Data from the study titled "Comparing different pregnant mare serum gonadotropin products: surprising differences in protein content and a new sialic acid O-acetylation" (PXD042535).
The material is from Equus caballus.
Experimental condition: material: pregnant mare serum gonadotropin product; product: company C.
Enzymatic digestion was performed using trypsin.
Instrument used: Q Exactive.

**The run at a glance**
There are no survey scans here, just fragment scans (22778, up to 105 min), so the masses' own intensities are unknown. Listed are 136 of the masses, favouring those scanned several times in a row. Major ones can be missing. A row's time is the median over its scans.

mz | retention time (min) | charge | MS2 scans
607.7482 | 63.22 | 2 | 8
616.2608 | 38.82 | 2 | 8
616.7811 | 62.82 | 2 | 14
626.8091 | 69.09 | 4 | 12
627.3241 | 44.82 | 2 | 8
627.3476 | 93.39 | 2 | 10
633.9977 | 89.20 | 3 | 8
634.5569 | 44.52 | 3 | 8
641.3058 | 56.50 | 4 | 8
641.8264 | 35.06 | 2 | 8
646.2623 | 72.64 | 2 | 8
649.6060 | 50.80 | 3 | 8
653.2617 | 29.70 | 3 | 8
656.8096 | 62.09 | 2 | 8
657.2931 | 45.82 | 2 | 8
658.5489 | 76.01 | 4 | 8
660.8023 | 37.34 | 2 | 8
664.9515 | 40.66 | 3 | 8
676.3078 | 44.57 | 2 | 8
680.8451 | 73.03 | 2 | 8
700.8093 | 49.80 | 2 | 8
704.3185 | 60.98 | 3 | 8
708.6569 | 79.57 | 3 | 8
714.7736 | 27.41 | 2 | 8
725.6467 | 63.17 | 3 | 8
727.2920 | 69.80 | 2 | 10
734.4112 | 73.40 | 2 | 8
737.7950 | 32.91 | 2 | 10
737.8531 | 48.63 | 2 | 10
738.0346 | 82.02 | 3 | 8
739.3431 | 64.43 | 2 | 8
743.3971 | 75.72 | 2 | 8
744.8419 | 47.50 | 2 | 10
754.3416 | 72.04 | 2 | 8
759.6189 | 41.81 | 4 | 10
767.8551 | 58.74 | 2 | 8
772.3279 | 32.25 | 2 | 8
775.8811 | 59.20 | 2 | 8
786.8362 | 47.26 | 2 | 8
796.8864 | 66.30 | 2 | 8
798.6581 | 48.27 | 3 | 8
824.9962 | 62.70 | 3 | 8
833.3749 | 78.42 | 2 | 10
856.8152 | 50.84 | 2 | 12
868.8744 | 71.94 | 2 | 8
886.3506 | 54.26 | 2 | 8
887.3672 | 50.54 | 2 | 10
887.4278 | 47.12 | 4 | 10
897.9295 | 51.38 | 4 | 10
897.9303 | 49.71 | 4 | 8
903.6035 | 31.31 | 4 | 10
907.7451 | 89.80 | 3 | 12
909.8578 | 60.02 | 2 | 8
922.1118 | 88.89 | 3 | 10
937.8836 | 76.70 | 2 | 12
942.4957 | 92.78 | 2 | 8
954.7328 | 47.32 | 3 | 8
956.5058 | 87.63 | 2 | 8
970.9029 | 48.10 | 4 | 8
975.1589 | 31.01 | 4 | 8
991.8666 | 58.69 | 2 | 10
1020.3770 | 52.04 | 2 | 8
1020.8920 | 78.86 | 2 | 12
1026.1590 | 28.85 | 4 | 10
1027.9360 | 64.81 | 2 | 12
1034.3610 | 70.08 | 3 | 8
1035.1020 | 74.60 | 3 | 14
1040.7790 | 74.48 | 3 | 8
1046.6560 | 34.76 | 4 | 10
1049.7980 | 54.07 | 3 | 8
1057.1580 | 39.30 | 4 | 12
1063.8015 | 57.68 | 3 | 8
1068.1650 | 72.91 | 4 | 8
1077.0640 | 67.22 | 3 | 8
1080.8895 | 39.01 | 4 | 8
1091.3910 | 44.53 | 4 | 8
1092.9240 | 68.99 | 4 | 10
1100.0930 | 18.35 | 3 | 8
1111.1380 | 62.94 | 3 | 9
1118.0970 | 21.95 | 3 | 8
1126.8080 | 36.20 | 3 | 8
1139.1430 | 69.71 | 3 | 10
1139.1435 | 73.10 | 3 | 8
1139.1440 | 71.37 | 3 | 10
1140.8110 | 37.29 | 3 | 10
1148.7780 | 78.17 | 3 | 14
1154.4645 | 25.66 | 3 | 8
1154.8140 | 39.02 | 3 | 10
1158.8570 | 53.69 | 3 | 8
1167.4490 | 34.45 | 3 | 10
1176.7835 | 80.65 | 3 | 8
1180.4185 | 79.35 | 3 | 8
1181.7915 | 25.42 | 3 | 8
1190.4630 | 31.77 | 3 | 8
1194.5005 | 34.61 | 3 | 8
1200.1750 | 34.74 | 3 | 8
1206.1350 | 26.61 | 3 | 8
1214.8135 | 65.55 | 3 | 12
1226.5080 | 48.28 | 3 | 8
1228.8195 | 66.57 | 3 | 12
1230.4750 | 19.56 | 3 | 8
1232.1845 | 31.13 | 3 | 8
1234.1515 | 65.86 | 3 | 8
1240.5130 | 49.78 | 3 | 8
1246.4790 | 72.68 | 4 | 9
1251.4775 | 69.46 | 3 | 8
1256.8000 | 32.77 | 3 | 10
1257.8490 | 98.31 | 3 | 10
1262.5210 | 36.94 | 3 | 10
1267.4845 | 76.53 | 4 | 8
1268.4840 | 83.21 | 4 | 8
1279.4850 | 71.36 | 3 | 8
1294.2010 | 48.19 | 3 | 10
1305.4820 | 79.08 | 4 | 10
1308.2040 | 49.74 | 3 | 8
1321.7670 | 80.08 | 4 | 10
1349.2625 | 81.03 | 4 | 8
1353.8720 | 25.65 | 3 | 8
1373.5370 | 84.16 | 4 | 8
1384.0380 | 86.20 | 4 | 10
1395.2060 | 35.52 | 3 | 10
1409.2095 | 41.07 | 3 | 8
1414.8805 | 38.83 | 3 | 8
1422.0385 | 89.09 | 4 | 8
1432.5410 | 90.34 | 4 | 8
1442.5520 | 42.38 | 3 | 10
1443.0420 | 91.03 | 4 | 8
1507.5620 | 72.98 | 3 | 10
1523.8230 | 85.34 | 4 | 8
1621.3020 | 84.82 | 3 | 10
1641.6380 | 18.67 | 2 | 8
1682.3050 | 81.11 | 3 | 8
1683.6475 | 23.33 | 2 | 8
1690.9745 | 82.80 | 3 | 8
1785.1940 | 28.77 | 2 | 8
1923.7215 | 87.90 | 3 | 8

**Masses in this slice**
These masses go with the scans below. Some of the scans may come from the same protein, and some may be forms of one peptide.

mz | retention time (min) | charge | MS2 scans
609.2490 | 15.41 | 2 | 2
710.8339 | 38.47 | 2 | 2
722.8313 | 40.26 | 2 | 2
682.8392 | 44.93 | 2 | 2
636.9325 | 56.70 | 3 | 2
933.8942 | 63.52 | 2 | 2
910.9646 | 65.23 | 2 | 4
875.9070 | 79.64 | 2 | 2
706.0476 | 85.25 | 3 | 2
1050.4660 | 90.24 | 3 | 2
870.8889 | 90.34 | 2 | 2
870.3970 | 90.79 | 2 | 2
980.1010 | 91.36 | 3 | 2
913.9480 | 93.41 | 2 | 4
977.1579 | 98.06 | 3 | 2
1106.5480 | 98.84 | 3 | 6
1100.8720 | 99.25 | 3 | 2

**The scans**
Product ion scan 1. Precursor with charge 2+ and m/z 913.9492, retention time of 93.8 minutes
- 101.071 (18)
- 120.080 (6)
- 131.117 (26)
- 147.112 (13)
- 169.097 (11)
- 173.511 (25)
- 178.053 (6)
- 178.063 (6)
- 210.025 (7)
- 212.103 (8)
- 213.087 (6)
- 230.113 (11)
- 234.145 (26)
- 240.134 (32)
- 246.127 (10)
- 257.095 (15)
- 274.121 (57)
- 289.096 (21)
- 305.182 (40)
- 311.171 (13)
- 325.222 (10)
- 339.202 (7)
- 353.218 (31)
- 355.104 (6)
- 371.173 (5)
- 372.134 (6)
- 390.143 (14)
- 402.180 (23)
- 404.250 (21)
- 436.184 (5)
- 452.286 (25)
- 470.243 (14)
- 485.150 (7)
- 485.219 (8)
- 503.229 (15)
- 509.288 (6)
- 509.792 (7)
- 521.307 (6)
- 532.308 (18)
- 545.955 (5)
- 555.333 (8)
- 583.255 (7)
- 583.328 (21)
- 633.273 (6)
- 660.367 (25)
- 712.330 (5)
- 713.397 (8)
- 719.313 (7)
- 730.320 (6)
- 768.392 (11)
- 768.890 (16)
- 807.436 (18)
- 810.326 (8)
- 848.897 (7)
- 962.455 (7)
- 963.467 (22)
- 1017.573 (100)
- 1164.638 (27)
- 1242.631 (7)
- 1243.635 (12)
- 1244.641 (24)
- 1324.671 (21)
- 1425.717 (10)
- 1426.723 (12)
Putative IDs:
1) LC(cam)QTC(cam)FPLFQQVASK (0.99)
Assigned peaks: 101.071 [Imm-Q]; 120.080 [Imm-F]; 147.112 [y1]; 212.103 [int QT-H2O]; 230.113 [int QT]; 234.145 [y2]; 246.127 [a2]; 274.121 [b2]; 289.096 [int C(cam)Q]; 305.182 [y3]; 372.134 [int C(cam)QT-H2O]; 390.143 [int C(cam)QT]; 402.180 [b3]; 404.250 [y4]; 485.219 [b4-H2O]; 503.229 [b4]; 509.288 [y9++]; 509.792 [y9++ iso1]; 532.308 [y5]; 660.367 [y6]; 713.397 [int PLFQQV]; 768.392 [y13-H2O++]; 768.890 [y13-H2O++ iso1]; 807.436 [y7]; 810.326 [b6]; 848.897 [y14-NH3++]; 1017.573 [y9]; 1164.638 [y10]; 1324.671 [y11]; 1425.717 [y12]; 1426.723 [y12 iso1]

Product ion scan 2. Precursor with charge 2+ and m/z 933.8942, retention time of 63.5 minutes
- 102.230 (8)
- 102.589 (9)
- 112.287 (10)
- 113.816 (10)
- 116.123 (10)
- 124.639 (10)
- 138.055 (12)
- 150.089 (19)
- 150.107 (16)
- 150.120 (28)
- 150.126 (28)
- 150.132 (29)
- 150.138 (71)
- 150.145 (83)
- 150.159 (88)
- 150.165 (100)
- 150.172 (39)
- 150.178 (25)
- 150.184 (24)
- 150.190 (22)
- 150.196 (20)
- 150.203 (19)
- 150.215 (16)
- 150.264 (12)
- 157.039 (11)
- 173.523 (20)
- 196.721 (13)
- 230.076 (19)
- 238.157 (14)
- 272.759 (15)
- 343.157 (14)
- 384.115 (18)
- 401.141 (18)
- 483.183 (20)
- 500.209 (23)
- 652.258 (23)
Putative IDs:
1) DNGNVLC(cam)DDVIC(cam)EDTK (0.80)
Assigned peaks: 230.076 [b2]; 384.115 [b4-NH3]; 401.141 [b4]; 483.183 [b5-NH3]; 500.209 [b5]; 652.258 [y5]

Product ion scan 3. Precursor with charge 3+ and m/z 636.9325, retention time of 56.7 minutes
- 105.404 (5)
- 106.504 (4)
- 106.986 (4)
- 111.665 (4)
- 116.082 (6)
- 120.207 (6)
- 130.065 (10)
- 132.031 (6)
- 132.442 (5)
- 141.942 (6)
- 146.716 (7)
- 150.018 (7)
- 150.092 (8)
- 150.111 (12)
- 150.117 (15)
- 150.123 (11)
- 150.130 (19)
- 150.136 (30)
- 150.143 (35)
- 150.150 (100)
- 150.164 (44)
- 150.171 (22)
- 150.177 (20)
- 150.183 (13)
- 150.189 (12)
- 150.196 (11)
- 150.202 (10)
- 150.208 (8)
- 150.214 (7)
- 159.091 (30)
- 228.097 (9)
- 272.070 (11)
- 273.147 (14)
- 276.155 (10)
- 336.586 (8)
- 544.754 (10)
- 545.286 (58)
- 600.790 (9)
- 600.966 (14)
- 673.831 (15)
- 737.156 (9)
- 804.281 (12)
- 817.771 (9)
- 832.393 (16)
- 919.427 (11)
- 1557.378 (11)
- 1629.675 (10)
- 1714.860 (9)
Putative IDs:
1) EC(cam)QDDGVWSGTEPIC(cam)R (0.90)
Assigned peaks: 159.091 [Imm-W]; 272.070 [b2-H2O]; 273.147 [y4++]; 545.286 [y4]; 804.281 [b7]; 832.393 [y7]; 919.427 [y8]

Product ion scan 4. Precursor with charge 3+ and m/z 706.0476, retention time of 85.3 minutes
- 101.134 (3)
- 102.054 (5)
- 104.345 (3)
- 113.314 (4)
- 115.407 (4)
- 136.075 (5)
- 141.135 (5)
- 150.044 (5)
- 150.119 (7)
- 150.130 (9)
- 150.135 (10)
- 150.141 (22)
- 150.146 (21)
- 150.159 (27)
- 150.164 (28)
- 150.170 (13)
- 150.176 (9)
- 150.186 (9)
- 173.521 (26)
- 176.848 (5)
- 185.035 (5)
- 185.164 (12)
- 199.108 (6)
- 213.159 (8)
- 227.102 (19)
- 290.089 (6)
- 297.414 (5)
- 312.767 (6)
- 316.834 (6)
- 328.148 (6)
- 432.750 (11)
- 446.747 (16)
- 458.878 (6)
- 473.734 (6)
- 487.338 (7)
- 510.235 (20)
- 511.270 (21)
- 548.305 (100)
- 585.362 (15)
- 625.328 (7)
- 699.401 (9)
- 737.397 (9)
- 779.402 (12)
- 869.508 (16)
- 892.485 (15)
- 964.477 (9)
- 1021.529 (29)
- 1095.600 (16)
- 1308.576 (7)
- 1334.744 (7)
Putative IDs:
1) LERPEPGLEPEGLNPLLDK (0.90)
Assigned peaks: 102.054 [Imm-E]; 199.108 [int PE-CO]; 227.102 [int PE]; 446.747 [b8++]; 511.270 [b9++]; 548.305 [y10++]; 585.362 [y5]; 625.328 [b5]; 699.401 [y6]; 737.397 [y14-H2O++]; 779.402 [b7]; 869.508 [y8]; 892.485 [b8]; 1021.529 [b9]; 1095.600 [y10]

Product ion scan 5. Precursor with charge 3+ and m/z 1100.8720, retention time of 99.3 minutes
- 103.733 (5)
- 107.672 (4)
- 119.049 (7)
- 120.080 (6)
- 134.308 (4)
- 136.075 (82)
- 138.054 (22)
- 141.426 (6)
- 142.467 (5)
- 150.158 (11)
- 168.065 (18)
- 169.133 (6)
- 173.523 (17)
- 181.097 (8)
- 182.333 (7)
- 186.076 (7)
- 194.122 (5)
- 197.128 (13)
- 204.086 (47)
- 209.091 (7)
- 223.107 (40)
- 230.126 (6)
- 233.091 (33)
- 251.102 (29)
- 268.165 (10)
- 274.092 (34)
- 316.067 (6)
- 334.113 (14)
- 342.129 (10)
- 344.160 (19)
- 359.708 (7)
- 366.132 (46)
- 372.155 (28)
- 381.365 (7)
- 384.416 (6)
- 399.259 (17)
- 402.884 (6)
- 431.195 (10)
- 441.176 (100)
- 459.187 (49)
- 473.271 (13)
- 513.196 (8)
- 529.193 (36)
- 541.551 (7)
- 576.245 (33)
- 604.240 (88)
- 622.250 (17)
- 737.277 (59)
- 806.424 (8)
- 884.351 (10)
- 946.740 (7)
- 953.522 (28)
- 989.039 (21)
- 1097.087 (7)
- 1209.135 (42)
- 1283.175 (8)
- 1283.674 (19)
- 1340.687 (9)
Putative IDs:
1) (pyro)-QPYSYDFPEDVAPALGTSLSHLLGATNPTQK (0.90)
Assigned peaks: 120.080 [Imm-F]; 136.075 [Imm-Y]; 181.097 [a2]; 209.091 [b2]; 223.107 [int YS-CO]; 233.091 [int YS-H2O]; 251.102 [int YS]; 268.165 [int VAP]; 342.129 [int PED]; 344.160 [a3]; 366.132 [int SYD]; 372.155 [b3]; 431.195 [a4]; 441.176 [b4-H2O]; 459.187 [b4]; 473.271 [y4]; 513.196 [int SYDF]; 529.193 [int YSYD]; 604.240 [b5-H2O]; 622.250 [b5]; 737.277 [b6]; 884.351 [b7]; 953.522 [y19++]; 989.039 [y20++]; 1209.135 [y24++]

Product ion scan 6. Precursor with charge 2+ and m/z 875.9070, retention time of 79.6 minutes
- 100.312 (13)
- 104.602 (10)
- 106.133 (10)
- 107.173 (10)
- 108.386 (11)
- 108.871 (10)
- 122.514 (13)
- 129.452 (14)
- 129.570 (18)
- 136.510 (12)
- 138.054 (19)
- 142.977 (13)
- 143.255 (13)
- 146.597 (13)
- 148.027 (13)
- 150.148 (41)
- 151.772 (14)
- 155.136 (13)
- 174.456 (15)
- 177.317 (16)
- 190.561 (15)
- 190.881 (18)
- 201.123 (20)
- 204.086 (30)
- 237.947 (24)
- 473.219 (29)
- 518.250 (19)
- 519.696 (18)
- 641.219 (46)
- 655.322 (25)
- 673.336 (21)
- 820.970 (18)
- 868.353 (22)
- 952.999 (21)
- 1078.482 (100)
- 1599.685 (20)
Putative IDs: not identified

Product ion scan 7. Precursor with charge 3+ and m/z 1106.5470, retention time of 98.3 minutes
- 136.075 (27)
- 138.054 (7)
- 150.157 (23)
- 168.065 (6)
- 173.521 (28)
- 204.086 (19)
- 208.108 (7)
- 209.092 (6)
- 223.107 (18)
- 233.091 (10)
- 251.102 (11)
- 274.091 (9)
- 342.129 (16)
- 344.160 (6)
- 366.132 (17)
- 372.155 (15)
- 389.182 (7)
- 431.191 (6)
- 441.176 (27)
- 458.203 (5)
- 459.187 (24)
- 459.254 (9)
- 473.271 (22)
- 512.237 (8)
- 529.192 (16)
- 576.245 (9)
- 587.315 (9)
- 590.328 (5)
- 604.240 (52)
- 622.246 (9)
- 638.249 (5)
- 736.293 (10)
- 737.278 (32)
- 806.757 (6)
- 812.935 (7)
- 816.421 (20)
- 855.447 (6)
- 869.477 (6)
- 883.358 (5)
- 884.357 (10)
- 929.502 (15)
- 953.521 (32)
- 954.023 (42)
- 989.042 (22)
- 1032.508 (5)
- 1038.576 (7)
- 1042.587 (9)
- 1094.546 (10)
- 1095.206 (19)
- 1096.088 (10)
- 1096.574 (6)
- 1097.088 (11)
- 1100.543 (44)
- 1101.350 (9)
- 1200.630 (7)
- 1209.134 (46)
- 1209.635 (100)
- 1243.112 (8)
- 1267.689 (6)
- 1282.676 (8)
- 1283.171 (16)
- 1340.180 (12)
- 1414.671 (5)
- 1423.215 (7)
Compared with scan 5, the neutral mass is about 17.02 Da heavier. Recurring here: scan 5's y4, y19++, y20++ and y24++. Shifted by that mass: that scan's b3 to 389.182.
Putative IDs:
1) QPYSYDFPEDVAPALGTSLSHLLGATNPTQK (0.99)
Assigned peaks: 136.075 [Imm-Y]; 208.108 [b2-H2O]; 209.092 [b2-NH3]; 223.107 [int YS-CO]; 233.091 [int YS-H2O]; 251.102 [int YS]; 342.129 [int PED]; 366.132 [int SYD]; 372.155 [b3-NH3]; 389.182 [b3]; 458.203 [b4-H2O]; 459.187 [b4-NH3]; 473.271 [y4]; 512.237 [int PEDVA]; 529.192 [int YSYD]; 587.315 [y5]; 590.328 [y11++]; 622.246 [b5-NH3]; 736.293 [b6-H2O]; 737.278 [b6-NH3]; 812.935 [y16++]; 816.421 [y8]; 869.477 [y17++]; 883.358 [b7-H2O]; 929.502 [y9]; 953.521 [y19++]; 954.023 [y19++ iso1]; 989.042 [y20++]; 1038.576 [y21++]; 1042.587 [y10]; 1096.088 [y22++]; 1100.543 [p-H2O+++]; 1200.630 [y24-NH3++]; 1209.134 [y24++]; 1209.635 [y24++ iso1]; 1282.676 [y25++]; 1283.171 [y25++ iso1]; 1340.180 [y26++]; 1414.671 [b27-NH3++]

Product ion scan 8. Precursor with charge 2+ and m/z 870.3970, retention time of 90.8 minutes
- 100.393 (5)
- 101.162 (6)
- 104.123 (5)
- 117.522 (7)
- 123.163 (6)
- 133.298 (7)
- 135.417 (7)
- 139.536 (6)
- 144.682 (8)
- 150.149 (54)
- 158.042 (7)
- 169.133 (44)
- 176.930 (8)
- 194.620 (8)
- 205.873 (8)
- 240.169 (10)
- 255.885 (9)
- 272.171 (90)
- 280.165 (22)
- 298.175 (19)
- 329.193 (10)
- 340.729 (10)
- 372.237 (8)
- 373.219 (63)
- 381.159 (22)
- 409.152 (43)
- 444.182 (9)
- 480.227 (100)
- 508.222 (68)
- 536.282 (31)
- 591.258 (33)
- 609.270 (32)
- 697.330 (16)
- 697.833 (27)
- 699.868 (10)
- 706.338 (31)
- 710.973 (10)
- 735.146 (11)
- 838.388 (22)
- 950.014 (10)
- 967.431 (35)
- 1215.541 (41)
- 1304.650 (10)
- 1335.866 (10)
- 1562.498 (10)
Putative IDs:
1) C(cam)PAPVTFENGMYTPR (0.99)
Assigned peaks: 272.171 [y2]; 280.165 [int PVT-H2O]; 298.175 [int PVT]; 373.219 [y3]; 536.282 [y4]; 697.330 [y12-H2O++]; 697.833 [y12-NH3++]; 706.338 [y12++]; 838.388 [y7]; 967.431 [y8]; 1215.541 [y10]

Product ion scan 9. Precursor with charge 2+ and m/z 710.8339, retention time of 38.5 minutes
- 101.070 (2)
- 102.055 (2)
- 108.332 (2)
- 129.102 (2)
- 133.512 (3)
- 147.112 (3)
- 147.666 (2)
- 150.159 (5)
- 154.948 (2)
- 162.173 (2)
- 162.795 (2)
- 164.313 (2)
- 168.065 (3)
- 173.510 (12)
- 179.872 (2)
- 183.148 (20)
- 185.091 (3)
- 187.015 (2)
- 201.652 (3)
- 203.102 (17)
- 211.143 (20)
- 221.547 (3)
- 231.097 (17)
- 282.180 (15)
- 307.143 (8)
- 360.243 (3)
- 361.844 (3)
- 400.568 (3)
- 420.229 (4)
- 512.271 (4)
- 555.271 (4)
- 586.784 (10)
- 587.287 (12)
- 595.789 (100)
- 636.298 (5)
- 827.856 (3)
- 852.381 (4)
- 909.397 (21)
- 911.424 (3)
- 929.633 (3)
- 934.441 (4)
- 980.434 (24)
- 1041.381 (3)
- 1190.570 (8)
Putative IDs:
1) TEPLAGTDTDIC(cam)K (0.99)
Assigned peaks: 102.055 [Imm-E]; 129.102 [y1-H2O]; 147.112 [y1]; 183.148 [int PL-CO]; 203.102 [a2]; 211.143 [int PL]; 231.097 [b2]; 282.180 [int PLA]; 307.143 [y2]; 420.229 [y3]; 512.271 [b5]; 586.784 [y11-H2O++]; 587.287 [y11-H2O++ iso1]; 595.789 [y11++]; 636.298 [y5]; 852.381 [y7]; 909.397 [y8]; 980.434 [y9]; 1190.570 [y11]

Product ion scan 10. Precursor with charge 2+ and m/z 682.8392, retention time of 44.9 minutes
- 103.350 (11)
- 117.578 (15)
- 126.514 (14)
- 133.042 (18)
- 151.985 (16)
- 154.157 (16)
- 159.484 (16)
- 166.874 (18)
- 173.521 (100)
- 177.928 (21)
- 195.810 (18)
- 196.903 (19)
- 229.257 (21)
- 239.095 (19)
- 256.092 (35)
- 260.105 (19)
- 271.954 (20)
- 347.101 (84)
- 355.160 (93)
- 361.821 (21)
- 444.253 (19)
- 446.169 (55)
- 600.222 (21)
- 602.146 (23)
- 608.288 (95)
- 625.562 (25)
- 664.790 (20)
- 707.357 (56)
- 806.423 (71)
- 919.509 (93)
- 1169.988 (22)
Putative IDs:
1) DAC(cam)VIVVGESSTK (0.90)
Assigned peaks: 133.042 [Imm-C(cam)]; 260.105 [int C(cam)V]; 347.101 [b3]; 446.169 [b4]; 608.288 [y6]; 707.357 [y7]; 806.423 [y8]; 919.509 [y9]

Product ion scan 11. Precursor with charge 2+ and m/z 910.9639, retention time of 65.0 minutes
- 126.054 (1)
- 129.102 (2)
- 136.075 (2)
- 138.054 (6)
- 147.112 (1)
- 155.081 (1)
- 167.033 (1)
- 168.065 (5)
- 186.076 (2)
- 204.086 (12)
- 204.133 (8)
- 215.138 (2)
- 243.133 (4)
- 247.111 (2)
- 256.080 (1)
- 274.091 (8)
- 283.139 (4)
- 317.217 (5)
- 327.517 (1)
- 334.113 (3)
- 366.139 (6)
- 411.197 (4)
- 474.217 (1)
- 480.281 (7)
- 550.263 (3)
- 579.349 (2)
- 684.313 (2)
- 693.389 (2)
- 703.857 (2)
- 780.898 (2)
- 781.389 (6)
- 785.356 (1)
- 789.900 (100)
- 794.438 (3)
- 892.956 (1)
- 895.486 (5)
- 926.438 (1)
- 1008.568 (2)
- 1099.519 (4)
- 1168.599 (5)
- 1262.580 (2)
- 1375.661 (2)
Putative IDs:
1) LEPGQQC(cam)LTTNVYLGK (0.99)
Assigned peaks: 129.102 [y1-H2O]; 136.075 [Imm-Y]; 147.112 [y1]; 155.081 [int PG]; 204.133 [y2]; 215.138 [a2]; 243.133 [b2]; 283.139 [int PGQ]; 317.217 [y3]; 411.197 [int PGQQ]; 480.281 [y4]; 579.349 [y5]; 684.313 [int PGQQC(cam)L]; 693.389 [y6]; 703.857 [y12-H2O++]; 780.898 [y14-H2O++]; 781.389 [y14-NH3++]; 789.900 [y14++]; 794.438 [y7]; 895.486 [y8]; 926.438 [b8]; 1008.568 [y9]; 1168.599 [y10]

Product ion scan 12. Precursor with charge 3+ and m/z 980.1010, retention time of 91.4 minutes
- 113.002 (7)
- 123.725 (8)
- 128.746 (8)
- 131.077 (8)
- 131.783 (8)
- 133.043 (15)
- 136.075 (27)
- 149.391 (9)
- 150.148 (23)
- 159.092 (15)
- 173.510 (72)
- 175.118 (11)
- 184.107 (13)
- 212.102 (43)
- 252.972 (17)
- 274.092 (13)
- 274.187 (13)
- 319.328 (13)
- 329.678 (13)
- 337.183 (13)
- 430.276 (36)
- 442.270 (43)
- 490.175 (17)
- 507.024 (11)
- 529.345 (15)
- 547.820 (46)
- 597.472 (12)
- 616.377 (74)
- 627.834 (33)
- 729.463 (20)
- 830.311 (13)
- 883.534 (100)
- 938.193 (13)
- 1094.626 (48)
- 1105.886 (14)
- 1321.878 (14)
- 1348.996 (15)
Putative IDs:
1) GMWDGETAVC(cam)DNGAGYC(cam)PNPGISVGVVR (0.90)
Assigned peaks: 133.043 [Imm-C(cam)]; 136.075 [Imm-Y]; 159.092 [Imm-W]; 175.118 [y1]; 184.107 [int PN-CO]; 212.102 [int PN]; 274.187 [y2]; 430.276 [y4]; 442.270 [y9++]; 490.175 [b4]; 529.345 [y5]; 547.820 [y11++]; 616.377 [y6]; 627.834 [y12++]; 729.463 [y7]; 830.311 [b8-H2O]; 883.534 [y9]; 1094.626 [y11]

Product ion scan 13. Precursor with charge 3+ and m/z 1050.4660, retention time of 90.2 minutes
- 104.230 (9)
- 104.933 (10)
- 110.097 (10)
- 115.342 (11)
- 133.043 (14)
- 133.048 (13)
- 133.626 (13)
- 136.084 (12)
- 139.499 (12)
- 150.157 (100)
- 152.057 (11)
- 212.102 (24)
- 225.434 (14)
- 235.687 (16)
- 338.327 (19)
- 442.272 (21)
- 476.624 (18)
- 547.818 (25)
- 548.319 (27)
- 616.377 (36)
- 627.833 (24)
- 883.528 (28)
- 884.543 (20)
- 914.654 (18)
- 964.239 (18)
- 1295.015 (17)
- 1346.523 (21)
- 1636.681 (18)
Compared with scan 12, this peptide measures about 211.09 Da heavier. The peaks in common include scan 12's y6, y9, y9++, y11++ and y12++.
Putative IDs:
1) PNGMWDGETAVC(cam)DNGAGYC(cam)PNPGISVGVVR (0.60)
Assigned peaks: 133.043 [Imm-C(cam)]; 212.102 [b2]; 442.272 [y9++]; 547.818 [y11++]; 548.319 [y11++ iso1]; 616.377 [y6]; 627.833 [y12++]; 883.528 [y9]

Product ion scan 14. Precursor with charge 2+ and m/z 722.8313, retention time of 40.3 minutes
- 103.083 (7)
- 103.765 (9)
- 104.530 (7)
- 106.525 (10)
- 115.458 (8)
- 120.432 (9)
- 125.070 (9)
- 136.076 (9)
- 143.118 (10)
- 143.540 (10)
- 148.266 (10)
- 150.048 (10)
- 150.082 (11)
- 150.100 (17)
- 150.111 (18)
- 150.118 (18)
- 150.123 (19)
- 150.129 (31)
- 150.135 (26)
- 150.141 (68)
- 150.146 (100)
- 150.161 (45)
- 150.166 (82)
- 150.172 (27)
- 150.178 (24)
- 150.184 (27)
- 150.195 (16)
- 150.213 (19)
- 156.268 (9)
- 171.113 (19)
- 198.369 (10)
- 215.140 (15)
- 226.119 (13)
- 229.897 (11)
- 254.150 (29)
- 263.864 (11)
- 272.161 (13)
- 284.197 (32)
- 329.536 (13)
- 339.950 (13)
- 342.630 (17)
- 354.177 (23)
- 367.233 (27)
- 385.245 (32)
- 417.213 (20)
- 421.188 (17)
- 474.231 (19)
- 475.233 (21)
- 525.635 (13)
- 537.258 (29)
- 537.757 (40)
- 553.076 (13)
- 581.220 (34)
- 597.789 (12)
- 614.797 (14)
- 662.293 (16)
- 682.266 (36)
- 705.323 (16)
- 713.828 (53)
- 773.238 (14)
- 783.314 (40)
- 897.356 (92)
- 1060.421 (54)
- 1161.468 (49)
Putative IDs:
1) LGLTYNTTC(cam)C(cam)NK (0.99)
Assigned peaks: 136.076 [Imm-Y]; 143.118 [a2]; 171.113 [b2]; 254.150 [int GLT-H2O]; 272.161 [int GLT]; 284.197 [b3]; 367.233 [b4-H2O]; 385.245 [b4]; 421.188 [y3]; 581.220 [y4]; 682.266 [y5]; 713.828 [p-H2O++]; 783.314 [y6]; 897.356 [y7]; 1060.421 [y8]; 1161.468 [y9]

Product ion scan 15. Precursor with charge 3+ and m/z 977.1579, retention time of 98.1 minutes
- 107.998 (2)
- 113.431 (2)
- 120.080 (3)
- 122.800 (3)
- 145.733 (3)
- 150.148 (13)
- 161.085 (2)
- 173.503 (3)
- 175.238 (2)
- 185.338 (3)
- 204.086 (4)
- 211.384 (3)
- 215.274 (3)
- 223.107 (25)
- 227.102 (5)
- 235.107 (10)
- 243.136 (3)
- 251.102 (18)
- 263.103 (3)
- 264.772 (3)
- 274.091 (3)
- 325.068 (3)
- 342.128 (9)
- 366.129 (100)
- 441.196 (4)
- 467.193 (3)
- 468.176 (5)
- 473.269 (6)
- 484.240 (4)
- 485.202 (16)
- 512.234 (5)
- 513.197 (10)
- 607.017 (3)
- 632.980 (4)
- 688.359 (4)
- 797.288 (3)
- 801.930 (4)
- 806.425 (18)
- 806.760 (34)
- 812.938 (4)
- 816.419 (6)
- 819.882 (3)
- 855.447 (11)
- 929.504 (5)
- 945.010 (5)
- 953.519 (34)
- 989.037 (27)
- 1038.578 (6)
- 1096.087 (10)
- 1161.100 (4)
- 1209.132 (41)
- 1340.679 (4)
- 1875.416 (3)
Compared with scan 7, the neutral mass is about 388.17 Da lighter. Shared peaks include that scan's y8, y9, y16++, y19++, y20++, y21++, y22++ and y24++.
Putative IDs:
1) SYDFPEDVAPALGTSLSHLLGATNPTQK (0.90)
Assigned peaks: 120.080 [Imm-F]; 223.107 [a2]; 227.102 [int PE]; 235.107 [int DF-CO]; 251.102 [b2]; 263.103 [int DF]; 342.128 [int PED]; 366.129 [b3]; 441.196 [int PEDV]; 473.269 [y4]; 485.202 [a4]; 512.234 [int PEDVA]; 513.197 [b4]; 688.359 [y6]; 812.938 [y16++]; 816.419 [y8]; 855.447 [y25+++]; 929.504 [y9]; 945.010 [y19-NH3++]; 953.519 [y19++]; 989.037 [y20++]; 1038.578 [y21++]; 1096.087 [y22++]; 1209.132 [y24++]

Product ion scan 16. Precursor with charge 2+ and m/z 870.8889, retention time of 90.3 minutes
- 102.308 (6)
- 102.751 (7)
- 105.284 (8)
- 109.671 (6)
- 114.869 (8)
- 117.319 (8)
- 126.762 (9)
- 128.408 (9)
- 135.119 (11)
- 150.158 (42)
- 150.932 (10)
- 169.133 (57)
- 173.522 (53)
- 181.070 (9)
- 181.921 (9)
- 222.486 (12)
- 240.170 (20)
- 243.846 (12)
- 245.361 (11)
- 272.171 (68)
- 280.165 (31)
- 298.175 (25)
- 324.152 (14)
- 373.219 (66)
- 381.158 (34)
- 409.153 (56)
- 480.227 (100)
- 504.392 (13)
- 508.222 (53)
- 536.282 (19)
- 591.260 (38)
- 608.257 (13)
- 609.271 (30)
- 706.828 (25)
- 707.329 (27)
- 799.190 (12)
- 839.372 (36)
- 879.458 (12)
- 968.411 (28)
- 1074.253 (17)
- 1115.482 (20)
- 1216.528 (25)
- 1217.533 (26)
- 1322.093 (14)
Compared with scan 8, this peptide measures about 0.98 Da heavier. Recurring here: that scan's y2, y3 and y4. Shifted by that mass, divided by the ion's charge: that scan's y7 to 839.372, y8 to 968.411, y10 to 1216.528, y12++ to 706.828.
Putative IDs:
1) C(cam)PAPVTFEN(deam)GMYTPR (0.90)
Assigned peaks: 272.171 [y2]; 280.165 [int PVT-H2O]; 298.175 [int PVT]; 373.219 [y3]; 536.282 [y4]; 706.828 [y12++]; 707.329 [y12++ iso1]; 839.372 [y7]; 968.411 [y8]; 1115.482 [y9]; 1216.528 [y10]; 1217.533 [y10 iso1]

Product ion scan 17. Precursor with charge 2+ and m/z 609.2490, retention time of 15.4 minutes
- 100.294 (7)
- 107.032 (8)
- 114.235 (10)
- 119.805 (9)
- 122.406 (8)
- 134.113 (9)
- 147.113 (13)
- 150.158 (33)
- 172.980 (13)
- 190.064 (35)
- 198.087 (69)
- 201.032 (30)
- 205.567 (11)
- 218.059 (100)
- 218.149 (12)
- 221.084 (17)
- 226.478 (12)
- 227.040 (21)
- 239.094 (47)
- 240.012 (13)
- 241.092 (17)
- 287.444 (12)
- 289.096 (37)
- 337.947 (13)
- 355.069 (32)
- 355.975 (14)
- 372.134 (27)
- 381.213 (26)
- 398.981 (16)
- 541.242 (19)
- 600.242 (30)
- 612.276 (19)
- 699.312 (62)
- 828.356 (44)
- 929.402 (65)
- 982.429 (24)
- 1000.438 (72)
Putative IDs:
1) GC(cam)ATESAC(cam)YAK (0.99)
Assigned peaks: 147.113 [y1]; 190.064 [a2]; 218.059 [b2]; 218.149 [y2]; 289.096 [b3]; 372.134 [b4-H2O]; 381.213 [y3]; 541.242 [y4]; 600.242 [p-H2O++]; 612.276 [y5]; 699.312 [y6]; 828.356 [y7]; 929.402 [y8]; 982.429 [y9-H2O]; 1000.438 [y9]

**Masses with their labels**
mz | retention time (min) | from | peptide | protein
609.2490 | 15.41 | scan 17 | GC(cam)ATESAC(cam)YAK | PINLYP
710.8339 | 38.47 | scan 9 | TEPLAGTDTDIC(cam)K | COL6A3
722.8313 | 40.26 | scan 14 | LGLTYNTTC(cam)C(cam)NK | LY6G6C
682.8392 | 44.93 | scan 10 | DAC(cam)VIVVGESSTK | PINLYP
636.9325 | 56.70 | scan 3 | EC(cam)QDDGVWSGTEPIC(cam)R | C3/C5 convertase (A0A3Q2HC43)
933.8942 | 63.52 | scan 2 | DNGNVLC(cam)DDVIC(cam)EDTK (uncertain) | COL1A1, if the peptide is right
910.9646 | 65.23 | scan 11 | LEPGQQC(cam)LTTNVYLGK | LY6G6C
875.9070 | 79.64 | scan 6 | no label | -
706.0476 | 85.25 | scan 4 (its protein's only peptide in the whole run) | LERPEPGLEPEGLNPLLDK | SFTPB (rests on one peptide)
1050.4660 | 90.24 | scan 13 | PNGMWDGETAVC(cam)DNGAGYC(cam)PNPGISVGVVR (uncertain) | C3/C5 convertase (A0A3Q2HC43), if the peptide is right
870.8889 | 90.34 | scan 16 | C(cam)PAPVTFEN(deam)GMYTPR | C3/C5 convertase (A0A3Q2HC43)
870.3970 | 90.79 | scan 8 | C(cam)PAPVTFENGMYTPR | C3/C5 convertase (A0A3Q2HC43)
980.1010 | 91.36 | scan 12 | GMWDGETAVC(cam)DNGAGYC(cam)PNPGISVGVVR | C3/C5 convertase (A0A3Q2HC43)
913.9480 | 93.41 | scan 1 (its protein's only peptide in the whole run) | LC(cam)QTC(cam)FPLFQQVASK | OSTM1 (rests on one peptide)
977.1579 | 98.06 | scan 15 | SYDFPEDVAPALGTSLSHLLGATNPTQK | C3/C5 convertase (A0A3Q2HC43)
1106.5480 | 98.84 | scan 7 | QPYSYDFPEDVAPALGTSLSHLLGATNPTQK | C3/C5 convertase (A0A3Q2HC43)
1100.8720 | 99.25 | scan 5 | (pyro)-QPYSYDFPEDVAPALGTSLSHLLGATNPTQK | C3/C5 convertase (A0A3Q2HC43)

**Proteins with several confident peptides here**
- Scans 3, 5, 7, 8, 12, 15 and 16: 5 peptides of C3/C5 convertase (C2, A0A3Q2HC43). These scans cover residues 89-103, 135-162 and 190-236 of its 327 residues. Scan 13 may belong here too.
- Scans 10 and 17: 2 peptides of Phospholipase A2 inhibitor and LY6/PLAUR domain containing (PINLYP, F6PH76). These scans cover residues 105-117 and 226-236 of its 266 residues.
- Scans 11 and 14: 2 peptides of Lymphocyte antigen 6 family member G6C (LY6G6C, A0A9L0QYB5). These scans cover residues 90-105 and 132-143 of its 173 residues.